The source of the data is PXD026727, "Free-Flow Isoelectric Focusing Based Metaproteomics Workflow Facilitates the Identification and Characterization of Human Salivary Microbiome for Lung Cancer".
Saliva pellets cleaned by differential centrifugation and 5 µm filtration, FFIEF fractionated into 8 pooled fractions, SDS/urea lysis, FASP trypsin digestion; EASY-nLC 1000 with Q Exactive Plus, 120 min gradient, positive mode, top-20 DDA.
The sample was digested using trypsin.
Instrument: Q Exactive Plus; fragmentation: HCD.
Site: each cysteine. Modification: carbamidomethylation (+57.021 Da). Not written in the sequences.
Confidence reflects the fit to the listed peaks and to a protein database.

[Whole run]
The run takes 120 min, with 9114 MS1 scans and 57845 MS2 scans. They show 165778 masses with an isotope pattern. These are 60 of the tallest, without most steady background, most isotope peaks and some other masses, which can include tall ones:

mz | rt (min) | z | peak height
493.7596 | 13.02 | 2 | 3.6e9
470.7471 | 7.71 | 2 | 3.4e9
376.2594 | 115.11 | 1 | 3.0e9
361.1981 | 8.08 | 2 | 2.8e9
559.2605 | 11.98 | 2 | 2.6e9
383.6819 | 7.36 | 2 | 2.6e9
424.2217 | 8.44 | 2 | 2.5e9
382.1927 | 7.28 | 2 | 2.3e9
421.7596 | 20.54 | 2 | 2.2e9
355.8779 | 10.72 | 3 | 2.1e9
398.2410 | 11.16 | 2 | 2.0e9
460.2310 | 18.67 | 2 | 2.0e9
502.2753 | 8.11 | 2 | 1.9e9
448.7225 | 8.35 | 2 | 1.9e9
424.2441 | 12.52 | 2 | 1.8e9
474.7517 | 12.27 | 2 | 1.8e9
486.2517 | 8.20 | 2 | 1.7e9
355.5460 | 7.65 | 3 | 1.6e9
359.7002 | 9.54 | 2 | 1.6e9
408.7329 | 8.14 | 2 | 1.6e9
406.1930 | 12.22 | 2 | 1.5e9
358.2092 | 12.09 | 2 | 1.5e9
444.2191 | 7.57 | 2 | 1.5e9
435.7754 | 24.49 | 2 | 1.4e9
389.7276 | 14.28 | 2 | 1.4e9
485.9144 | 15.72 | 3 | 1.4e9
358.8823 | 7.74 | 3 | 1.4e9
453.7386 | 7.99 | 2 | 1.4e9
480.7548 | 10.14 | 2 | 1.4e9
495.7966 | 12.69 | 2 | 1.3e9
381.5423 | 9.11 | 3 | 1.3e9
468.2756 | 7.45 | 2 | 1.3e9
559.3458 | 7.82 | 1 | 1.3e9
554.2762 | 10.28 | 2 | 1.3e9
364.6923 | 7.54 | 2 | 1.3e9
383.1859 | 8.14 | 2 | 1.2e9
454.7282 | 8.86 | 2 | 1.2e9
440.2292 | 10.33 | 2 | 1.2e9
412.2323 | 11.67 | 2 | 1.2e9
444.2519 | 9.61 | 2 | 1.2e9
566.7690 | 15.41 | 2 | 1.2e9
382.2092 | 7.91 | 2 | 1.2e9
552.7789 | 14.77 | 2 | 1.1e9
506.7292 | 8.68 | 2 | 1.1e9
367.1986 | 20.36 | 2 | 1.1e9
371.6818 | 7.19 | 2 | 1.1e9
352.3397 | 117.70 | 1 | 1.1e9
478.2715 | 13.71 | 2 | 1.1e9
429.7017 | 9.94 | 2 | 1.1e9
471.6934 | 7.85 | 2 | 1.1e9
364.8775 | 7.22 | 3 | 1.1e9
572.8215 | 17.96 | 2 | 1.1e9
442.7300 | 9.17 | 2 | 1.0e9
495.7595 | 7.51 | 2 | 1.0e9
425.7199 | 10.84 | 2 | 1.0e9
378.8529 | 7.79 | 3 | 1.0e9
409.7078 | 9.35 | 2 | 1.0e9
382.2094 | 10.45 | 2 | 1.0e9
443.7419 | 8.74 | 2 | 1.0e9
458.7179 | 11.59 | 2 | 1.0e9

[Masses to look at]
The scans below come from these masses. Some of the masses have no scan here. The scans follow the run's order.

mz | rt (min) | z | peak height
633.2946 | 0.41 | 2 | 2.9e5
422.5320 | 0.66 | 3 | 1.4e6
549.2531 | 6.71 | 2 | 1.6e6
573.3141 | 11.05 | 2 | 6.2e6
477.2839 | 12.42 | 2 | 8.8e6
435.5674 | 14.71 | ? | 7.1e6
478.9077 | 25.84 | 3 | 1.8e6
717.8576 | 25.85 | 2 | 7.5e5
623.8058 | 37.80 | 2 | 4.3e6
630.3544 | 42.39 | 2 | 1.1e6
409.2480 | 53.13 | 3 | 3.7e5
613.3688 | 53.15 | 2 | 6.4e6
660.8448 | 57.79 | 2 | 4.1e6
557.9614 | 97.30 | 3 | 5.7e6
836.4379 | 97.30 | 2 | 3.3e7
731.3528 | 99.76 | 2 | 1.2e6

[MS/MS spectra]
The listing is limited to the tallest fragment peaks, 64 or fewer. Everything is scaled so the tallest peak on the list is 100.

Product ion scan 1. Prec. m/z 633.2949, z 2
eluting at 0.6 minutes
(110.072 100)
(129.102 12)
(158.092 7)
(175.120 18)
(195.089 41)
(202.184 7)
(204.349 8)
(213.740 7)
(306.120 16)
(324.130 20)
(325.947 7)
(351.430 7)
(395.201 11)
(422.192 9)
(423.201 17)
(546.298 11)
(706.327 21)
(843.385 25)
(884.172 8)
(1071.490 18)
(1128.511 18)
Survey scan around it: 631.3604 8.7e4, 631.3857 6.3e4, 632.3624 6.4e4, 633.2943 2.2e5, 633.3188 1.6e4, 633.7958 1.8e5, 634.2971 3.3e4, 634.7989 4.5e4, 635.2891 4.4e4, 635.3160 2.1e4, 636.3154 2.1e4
Best candidate: HGEVHCGTNVR
Est. probability: 0.99
Assigned peaks: imm. H = 110.072, y1-NH3 = 158.092, y1 = 175.120, b2 = 195.089, b3-H2O = 306.120, b3 = 324.130, a4 = 395.201, y7²⁺ = 422.192, b4 = 423.201, y5 = 546.298, y6 = 706.327, y7 = 843.385, y9 = 1071.490, y10 = 1128.511

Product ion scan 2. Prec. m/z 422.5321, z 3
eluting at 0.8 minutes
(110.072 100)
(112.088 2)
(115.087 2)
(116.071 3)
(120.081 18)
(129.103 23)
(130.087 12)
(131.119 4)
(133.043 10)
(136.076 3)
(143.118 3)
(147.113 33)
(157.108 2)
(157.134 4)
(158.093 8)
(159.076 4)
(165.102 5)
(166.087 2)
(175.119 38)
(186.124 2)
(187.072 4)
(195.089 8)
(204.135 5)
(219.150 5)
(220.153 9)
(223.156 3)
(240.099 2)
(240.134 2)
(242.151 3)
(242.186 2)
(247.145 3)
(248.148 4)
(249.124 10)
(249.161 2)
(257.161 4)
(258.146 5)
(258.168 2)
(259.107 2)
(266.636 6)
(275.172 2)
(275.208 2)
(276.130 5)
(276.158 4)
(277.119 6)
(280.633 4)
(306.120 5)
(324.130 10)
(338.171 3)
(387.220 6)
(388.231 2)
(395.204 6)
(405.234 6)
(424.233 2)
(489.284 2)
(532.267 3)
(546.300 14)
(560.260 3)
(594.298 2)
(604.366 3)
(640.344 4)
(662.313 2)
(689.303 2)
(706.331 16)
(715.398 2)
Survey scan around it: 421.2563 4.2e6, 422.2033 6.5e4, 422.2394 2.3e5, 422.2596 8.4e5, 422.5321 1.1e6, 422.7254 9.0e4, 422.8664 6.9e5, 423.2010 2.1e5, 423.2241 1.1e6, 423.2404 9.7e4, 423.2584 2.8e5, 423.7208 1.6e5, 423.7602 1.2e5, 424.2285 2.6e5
Same neutral mass as scan 1, at another charge and at about the same time. The peaks in common include scan 1's b2, b3, y1, y5 and y6.
Best candidate: HGEVHCGTNVR
Est. probability: 0.99
Assigned peaks: imm. H = 110.072, imm. R-NH3 = 112.088, imm. C(cam) = 133.043, y1-H2O = 157.108, y1-NH3 = 158.093, internal GT = 159.076, y1 = 175.119, internal GE = 187.072, b2 = 195.089, y2-NH3 = 257.161, y2-NH3 13C = 258.168, b5²⁺ = 280.633, b3-H2O = 306.120, b3 = 324.130, y3 = 388.231, y4 = 489.284, a5 = 532.267, y5 = 546.300, b5 = 560.260, y6-NH3 = 689.303, y6 = 706.331

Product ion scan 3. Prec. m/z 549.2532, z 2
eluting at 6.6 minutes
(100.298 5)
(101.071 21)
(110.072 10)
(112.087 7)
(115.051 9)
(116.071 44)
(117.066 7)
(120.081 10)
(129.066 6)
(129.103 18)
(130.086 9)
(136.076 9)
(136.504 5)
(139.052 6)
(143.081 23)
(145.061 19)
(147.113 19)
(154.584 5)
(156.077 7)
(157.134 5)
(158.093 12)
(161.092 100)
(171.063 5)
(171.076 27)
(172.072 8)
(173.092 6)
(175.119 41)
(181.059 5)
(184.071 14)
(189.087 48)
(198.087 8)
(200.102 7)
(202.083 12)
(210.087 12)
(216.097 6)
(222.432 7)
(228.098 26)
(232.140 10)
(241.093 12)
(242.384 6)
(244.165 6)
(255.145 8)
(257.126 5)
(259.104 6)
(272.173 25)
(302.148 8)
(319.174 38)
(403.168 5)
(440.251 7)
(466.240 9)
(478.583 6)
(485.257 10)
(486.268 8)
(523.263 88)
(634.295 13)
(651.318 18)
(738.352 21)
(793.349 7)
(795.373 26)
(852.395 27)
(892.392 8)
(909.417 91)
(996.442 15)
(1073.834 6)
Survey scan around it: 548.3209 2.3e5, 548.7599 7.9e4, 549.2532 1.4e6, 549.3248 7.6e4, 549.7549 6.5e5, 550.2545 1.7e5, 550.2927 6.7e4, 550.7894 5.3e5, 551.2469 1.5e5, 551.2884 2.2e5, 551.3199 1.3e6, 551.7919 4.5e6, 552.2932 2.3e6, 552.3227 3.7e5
Best candidate: TSGGGSQGFSGR
Est. probability: 0.99
Assigned peaks: imm. Q = 101.071, imm. R-NH3 = 112.087, internal GG = 115.051, internal SG-CO = 117.066, imm. F = 120.081, internal SG = 145.061, y1-NH3 = 158.093, a2 = 161.092, b2-H2O = 171.076, internal GGG = 172.072, y1 = 175.119, internal SGG-H2O = 184.071, b2 = 189.087, internal SQ-H2O = 198.087, internal SGG = 202.083, internal SQ = 216.097, b3-H2O = 228.098, y2 = 232.140, internal SGGG = 259.104, y3-NH3 = 302.148, y3 = 319.174, y4 = 466.240, y5 = 523.263, y6-NH3 = 634.295, y6 = 651.318, y7 = 738.352, y8 = 795.373, y9 = 852.395, y10-NH3 = 892.392, y10 = 909.417, y11 = 996.442

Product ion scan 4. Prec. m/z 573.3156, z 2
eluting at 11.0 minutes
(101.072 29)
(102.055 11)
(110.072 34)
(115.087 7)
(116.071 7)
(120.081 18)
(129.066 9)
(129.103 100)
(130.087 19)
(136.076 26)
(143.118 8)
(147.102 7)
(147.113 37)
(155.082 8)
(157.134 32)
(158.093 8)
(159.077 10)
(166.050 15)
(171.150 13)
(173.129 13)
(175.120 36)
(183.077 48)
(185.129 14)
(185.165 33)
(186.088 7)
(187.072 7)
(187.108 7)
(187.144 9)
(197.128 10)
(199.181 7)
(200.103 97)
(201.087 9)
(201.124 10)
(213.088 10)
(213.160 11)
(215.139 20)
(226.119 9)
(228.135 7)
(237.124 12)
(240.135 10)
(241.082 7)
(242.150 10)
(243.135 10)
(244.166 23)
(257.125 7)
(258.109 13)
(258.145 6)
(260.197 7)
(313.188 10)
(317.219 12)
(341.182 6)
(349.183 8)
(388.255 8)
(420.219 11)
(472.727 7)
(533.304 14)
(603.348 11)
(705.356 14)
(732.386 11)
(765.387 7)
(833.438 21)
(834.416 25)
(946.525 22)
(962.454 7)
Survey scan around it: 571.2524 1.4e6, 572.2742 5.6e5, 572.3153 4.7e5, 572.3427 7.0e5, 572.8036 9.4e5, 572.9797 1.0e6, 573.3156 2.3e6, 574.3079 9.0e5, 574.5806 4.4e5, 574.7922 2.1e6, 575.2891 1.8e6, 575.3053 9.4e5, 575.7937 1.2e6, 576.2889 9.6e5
Best candidate: AQLTETNAGIK
Est. probability: 0.99
Assigned peaks: imm. Q = 101.072, imm. E = 102.055, y1-H2O = 129.103, y1-NH3 = 130.087, y1 = 147.113, b2-NH3 = 183.077, b2 = 200.103, internal AGI = 242.150, y2 = 260.197, b3 = 313.188, y3 = 317.219, y4 = 388.255, y6 = 603.348, y7 = 732.386, y8 = 833.438, y9 = 946.525

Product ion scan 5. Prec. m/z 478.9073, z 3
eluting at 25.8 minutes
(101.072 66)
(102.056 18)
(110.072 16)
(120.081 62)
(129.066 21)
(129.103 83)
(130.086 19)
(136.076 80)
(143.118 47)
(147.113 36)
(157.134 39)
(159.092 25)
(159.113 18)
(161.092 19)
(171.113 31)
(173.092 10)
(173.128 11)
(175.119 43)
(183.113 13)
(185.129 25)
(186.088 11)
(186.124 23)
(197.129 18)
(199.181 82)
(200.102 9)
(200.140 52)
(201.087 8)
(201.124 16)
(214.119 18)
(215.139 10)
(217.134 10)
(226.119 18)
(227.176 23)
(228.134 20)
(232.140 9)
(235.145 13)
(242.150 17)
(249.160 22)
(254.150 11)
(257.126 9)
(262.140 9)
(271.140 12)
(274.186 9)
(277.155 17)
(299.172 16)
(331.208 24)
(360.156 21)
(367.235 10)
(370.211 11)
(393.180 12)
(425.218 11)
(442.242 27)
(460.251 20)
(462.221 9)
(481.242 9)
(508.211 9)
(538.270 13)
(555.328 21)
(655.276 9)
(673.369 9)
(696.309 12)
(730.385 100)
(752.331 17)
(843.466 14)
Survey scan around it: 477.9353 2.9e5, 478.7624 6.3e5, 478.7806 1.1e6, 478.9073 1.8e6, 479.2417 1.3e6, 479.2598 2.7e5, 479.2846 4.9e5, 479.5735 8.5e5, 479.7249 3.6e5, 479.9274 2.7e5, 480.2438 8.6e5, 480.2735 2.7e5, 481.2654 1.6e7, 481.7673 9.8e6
Best candidate: KGAQGLQPFDMDK
Est. probability: 0.99
Assigned peaks: imm. Q = 101.072, b3-H2O²⁺ = 120.081, y1-H2O = 129.103, y1-NH3 = 130.086, y1 = 147.113, b2 = 186.124, y2 = 262.140, y3 = 393.180, b5-NH3 = 425.218, b5 = 442.242, y4 = 508.211, b6 = 555.328, y5 = 655.276, y6 = 752.331

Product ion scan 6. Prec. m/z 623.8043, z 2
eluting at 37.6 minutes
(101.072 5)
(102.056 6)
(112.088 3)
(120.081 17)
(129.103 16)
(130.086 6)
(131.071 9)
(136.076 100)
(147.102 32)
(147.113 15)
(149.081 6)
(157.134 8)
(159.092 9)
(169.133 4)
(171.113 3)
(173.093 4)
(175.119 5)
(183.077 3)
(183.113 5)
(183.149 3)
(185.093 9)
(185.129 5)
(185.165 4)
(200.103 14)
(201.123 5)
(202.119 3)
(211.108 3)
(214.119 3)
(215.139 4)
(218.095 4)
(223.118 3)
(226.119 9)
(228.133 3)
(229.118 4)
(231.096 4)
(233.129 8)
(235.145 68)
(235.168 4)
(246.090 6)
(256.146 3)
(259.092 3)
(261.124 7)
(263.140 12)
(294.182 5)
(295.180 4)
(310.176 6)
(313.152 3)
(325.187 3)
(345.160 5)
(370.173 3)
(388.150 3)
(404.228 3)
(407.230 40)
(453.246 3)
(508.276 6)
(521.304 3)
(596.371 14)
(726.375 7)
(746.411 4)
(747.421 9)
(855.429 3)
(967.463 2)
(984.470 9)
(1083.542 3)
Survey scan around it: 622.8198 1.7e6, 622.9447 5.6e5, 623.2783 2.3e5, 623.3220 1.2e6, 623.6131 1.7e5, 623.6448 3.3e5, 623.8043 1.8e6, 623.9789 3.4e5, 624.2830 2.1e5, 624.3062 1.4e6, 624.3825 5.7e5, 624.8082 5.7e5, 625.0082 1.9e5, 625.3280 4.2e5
Best candidate: YVEEFATPYK
Est. probability: 0.99
Assigned peaks: imm. E = 102.056, imm. F = 120.081, y1-H2O = 129.103, y1-NH3 = 130.086, imm. Y = 136.076, y1 = 147.113, internal AT = 173.093, internal VE-CO = 201.123, internal VE-H2O = 211.108, internal VE = 229.118, internal EE-CO = 231.096, internal PY-CO = 233.129, a2 = 235.145, internal EE = 259.092, internal PY = 261.124, b2 = 263.140, y2 = 310.176, y3 = 407.230, y4 = 508.276, y6 = 726.375, y7 = 855.429, y8 = 984.470, y9 = 1083.542

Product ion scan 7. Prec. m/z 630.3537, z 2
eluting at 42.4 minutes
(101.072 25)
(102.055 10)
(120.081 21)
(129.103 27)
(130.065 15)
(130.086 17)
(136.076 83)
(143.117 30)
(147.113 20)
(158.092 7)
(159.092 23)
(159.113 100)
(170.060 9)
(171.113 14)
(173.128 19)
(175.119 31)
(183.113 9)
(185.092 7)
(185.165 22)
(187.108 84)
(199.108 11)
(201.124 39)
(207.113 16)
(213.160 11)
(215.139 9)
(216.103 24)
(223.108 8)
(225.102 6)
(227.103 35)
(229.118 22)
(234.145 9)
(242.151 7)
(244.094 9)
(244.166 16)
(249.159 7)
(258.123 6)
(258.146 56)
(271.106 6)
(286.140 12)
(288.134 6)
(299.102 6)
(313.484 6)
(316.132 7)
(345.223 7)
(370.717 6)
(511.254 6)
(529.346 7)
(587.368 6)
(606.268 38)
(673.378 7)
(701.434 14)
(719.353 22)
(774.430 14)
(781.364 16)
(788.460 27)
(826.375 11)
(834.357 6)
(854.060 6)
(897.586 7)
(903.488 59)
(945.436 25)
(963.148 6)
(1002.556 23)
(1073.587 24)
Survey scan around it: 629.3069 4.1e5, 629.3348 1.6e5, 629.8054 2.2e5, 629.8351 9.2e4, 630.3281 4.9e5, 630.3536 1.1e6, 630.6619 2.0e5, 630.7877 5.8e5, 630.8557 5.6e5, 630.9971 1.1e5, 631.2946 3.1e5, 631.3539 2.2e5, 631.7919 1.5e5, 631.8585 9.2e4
Best candidate: SVAVDSATAIVAR
Est. probability: 0.99
Assigned peaks: y1-NH3 = 158.092, a2 = 159.113, y1 = 175.119, b2 = 187.108, b3 = 258.146, internal AVD = 286.140, y3 = 345.223, y5 = 529.346, y7 = 701.434, y8 = 788.460, y9 = 903.488, y10 = 1002.556, y11 = 1073.587

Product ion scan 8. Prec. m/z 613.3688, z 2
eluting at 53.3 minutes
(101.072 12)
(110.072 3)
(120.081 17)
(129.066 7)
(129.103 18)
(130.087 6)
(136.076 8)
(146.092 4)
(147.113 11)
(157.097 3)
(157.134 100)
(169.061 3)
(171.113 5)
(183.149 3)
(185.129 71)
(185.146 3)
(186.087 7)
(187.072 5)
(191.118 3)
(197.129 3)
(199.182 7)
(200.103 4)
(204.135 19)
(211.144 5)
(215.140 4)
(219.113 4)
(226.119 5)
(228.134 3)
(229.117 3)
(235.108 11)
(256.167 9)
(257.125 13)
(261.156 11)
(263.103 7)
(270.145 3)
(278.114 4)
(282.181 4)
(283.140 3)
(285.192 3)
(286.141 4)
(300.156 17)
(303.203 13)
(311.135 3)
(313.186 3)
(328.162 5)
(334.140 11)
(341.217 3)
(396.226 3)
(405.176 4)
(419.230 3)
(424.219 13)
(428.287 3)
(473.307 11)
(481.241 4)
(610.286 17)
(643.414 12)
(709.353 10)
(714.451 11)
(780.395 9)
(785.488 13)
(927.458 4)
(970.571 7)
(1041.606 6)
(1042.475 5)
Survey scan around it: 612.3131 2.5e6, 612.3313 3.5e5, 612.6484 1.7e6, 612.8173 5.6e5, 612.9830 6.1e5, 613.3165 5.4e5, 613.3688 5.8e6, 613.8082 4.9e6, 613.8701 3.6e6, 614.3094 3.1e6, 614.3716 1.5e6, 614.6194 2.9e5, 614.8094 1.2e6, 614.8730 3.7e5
Best candidate: ALAGQAAGLGLVGK
Est. probability: 0.99
Assigned peaks: imm. Q = 101.072, internal AG = 129.066, y1-H2O = 129.103, y1-NH3 = 130.087, y1 = 147.113, internal VG = 157.097, a2 = 157.134, internal GL = 171.113, b2 = 185.129, internal GQ = 186.087, internal QA = 200.103, y2 = 204.135, internal GLG = 228.134, b3 = 256.167, internal AGQ = 257.125, y3-H2O = 285.192, y3 = 303.203, b4 = 313.186, internal AGQA = 328.162, internal GLGL = 341.217, b5-NH3 = 424.219, y5 = 473.307, y7 = 643.414, y8 = 714.451, y9 = 785.488, y11 = 970.571, y12 = 1041.606
Apparently also in the isolation window: ALDFAVGEYNK, 2+, precursor 613.81. Ions: y2 = 261.156, b3 = 300.156, y5 = 610.286, y6 = 709.353, y7 = 780.395, y8 = 927.458, y9 = 1042.475

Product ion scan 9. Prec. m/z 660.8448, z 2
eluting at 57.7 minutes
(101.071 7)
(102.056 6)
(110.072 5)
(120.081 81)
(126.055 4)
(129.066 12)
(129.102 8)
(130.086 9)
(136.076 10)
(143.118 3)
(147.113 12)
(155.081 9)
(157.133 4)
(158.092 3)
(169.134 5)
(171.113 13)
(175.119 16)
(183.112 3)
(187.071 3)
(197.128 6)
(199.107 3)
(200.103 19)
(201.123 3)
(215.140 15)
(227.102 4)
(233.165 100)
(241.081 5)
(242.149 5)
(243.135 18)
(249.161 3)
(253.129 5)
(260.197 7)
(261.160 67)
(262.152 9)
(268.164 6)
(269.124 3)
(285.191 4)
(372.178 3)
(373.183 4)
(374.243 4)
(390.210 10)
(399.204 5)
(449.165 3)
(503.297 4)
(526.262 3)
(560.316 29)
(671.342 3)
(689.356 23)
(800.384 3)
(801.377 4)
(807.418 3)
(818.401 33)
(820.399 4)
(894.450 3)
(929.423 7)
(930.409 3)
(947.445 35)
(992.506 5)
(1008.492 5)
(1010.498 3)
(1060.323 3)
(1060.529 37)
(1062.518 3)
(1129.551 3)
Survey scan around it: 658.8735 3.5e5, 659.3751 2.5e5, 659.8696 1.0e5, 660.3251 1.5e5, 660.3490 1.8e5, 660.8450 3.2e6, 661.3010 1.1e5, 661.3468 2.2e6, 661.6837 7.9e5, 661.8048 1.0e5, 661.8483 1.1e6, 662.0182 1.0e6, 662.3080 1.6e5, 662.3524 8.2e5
Best candidate: LFLEEEGLQSR
Est. probability: 0.99
Assigned peaks: imm. Q = 101.071, imm. E = 102.056, imm. F = 120.081, internal GL-CO = 143.118, y1-NH3 = 158.092, internal GL = 171.113, y1 = 175.119, internal EG = 187.071, internal LE-CO = 215.140, a2 = 233.165, internal LQ = 242.149, internal LE = 243.135, b2 = 261.160, y2 = 262.152, internal LEE = 372.178, y3-NH3 = 373.183, b3 = 374.243, y3 = 390.210, y5 = 560.316, y6-H2O = 671.342, y6 = 689.356, b7-H2O = 800.384, y7-NH3 = 801.377, b7 = 818.401, y8 = 947.445, y9 = 1060.529, b10-NH3 = 1129.551

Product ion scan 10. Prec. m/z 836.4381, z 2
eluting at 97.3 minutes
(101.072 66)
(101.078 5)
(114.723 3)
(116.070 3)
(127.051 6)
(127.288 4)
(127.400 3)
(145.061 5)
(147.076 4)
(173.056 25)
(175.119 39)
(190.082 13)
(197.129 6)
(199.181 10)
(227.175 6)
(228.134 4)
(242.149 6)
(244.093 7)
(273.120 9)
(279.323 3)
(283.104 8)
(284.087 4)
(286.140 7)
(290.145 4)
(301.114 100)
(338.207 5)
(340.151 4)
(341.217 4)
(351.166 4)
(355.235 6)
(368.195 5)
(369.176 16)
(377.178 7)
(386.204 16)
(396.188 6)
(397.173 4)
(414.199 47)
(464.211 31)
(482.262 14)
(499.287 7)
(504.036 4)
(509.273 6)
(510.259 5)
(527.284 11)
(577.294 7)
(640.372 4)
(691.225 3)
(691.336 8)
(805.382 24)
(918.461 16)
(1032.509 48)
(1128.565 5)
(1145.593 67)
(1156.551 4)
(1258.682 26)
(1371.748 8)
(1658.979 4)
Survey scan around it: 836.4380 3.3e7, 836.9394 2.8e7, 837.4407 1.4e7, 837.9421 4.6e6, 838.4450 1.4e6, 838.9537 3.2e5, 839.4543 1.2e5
Best candidate: GDQLILNLNNISSDR
Est. probability: 0.99
Assigned peaks: imm. Q = 101.072, a2 = 145.061, b2 = 173.056, y1 = 175.119, internal LI-CO = 199.181, internal LI = 227.175, internal LN = 228.134, internal QL = 242.149, internal DQ = 244.093, a3 = 273.120, b3-H2O = 283.104, b3-NH3 = 284.087, y2 = 290.145, b3 = 301.114, internal ILN = 341.217, internal QLI = 355.235, y3 = 377.178, a4 = 386.204, b4-H2O = 396.188, b4-NH3 = 397.173, b4 = 414.199, y4 = 464.211, a5 = 499.287, b5-H2O = 509.273, b5-NH3 = 510.259, b5 = 527.284, y5 = 577.294, b6 = 640.372, y6 = 691.336, y7 = 805.382, y8 = 918.461, y9 = 1032.509, y10-NH3 = 1128.565, y10 = 1145.593, y11 = 1258.682, y12 = 1371.748

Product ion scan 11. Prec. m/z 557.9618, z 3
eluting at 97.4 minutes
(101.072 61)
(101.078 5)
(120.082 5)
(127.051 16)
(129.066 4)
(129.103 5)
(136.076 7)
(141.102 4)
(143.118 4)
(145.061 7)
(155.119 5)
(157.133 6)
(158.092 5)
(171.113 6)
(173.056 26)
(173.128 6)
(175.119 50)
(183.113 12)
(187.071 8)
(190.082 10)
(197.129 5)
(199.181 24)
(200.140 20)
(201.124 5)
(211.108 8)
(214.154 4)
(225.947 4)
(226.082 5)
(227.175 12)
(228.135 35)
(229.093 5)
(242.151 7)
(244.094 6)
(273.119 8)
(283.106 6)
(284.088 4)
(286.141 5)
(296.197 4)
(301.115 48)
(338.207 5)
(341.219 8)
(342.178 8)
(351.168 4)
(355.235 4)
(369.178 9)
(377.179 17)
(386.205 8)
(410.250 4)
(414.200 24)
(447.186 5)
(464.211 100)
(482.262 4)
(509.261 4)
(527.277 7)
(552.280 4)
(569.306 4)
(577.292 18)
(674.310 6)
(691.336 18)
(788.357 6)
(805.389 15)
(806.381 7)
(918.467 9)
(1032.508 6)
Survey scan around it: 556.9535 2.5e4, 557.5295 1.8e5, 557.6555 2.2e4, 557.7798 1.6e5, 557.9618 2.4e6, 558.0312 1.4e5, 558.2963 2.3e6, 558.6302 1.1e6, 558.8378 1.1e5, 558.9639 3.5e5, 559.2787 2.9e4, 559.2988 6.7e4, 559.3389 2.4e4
Same neutral mass as scan 10, in a different charge state and at about the same time. The peaks in common include scan 10's y1, y3, y4, y5, y6, y7, y8 and y9.
Best candidate: GDQLILNLNNISSDR
Est. probability: 0.99
Assigned peaks: imm. Q = 101.072, a2 = 145.061, y1-NH3 = 158.092, b2 = 173.056, internal IS-CO = 173.128, y1 = 175.119, internal IS-H2O = 183.113, internal LI-CO = 199.181, internal LN-CO = 200.140, internal IS = 201.124, internal QL-CO = 214.154, internal LI = 227.175, internal LN = 228.135, internal NN = 229.093, internal QL = 242.151, internal DQ = 244.094, a3 = 273.119, b3-H2O = 283.106, b3-NH3 = 284.088, b3 = 301.115, internal ILN = 341.219, internal NLN = 342.178, internal QLI = 355.235, y3 = 377.179, a4 = 386.205, b4 = 414.200, y4-NH3 = 447.186, y4 = 464.211, b5 = 527.277, prec-NH3³⁺ = 552.280, y5 = 577.292, y6-NH3 = 674.310, y6 = 691.336, y7-NH3 = 788.357, y7 = 805.389, y7 13C = 806.381, y8 = 918.467, y9 = 1032.508

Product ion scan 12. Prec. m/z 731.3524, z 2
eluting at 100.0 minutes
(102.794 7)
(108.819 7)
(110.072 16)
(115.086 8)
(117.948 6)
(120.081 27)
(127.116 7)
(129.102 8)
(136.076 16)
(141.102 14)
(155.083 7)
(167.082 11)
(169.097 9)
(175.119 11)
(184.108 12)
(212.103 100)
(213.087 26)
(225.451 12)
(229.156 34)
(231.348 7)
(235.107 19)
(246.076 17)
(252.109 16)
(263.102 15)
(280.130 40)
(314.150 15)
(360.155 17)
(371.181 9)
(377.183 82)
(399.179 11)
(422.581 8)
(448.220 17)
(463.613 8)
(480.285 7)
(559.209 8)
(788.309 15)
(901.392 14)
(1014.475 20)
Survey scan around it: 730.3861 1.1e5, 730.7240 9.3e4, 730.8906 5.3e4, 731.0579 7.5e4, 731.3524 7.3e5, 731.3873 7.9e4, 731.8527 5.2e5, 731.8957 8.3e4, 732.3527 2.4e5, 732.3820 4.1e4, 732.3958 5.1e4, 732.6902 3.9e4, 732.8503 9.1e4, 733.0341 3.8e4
Best candidate: GGHFCGATLIAPNF
Est. probability: 0.99
Assigned peaks: imm. H = 110.072, imm. F = 120.081, internal AP-CO = 141.102, internal AP = 169.097, internal PN-CO = 184.108, internal PN = 212.103, b3 = 252.109, y2-NH3 = 263.102, y2 = 280.130, y3-NH3 = 360.155, a4 = 371.181, y3 = 377.183, b4 = 399.179, y4 = 448.220, b5 = 559.209, b8 = 788.309, b9 = 901.392, b10 = 1014.475

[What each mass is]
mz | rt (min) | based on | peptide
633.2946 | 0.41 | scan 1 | HGEVHCGTNVR
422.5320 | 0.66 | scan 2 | HGEVHCGTNVR
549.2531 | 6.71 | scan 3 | TSGGGSQGFSGR
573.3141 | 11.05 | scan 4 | AQLTETNAGIK
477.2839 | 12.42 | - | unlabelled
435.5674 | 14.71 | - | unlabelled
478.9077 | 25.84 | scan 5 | KGAQGLQPFDMDK
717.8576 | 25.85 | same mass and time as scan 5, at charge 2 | KGAQGLQPFDMDK
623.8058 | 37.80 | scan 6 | YVEEFATPYK
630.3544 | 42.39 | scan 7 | SVAVDSATAIVAR
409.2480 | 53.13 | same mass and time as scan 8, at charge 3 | ALAGQAAGLGLVGK
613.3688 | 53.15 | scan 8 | ALAGQAAGLGLVGK
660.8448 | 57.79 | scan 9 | LFLEEEGLQSR
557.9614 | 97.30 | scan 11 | GDQLILNLNNISSDR
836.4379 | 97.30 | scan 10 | GDQLILNLNNISSDR
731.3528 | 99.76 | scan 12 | GGHFCGATLIAPNF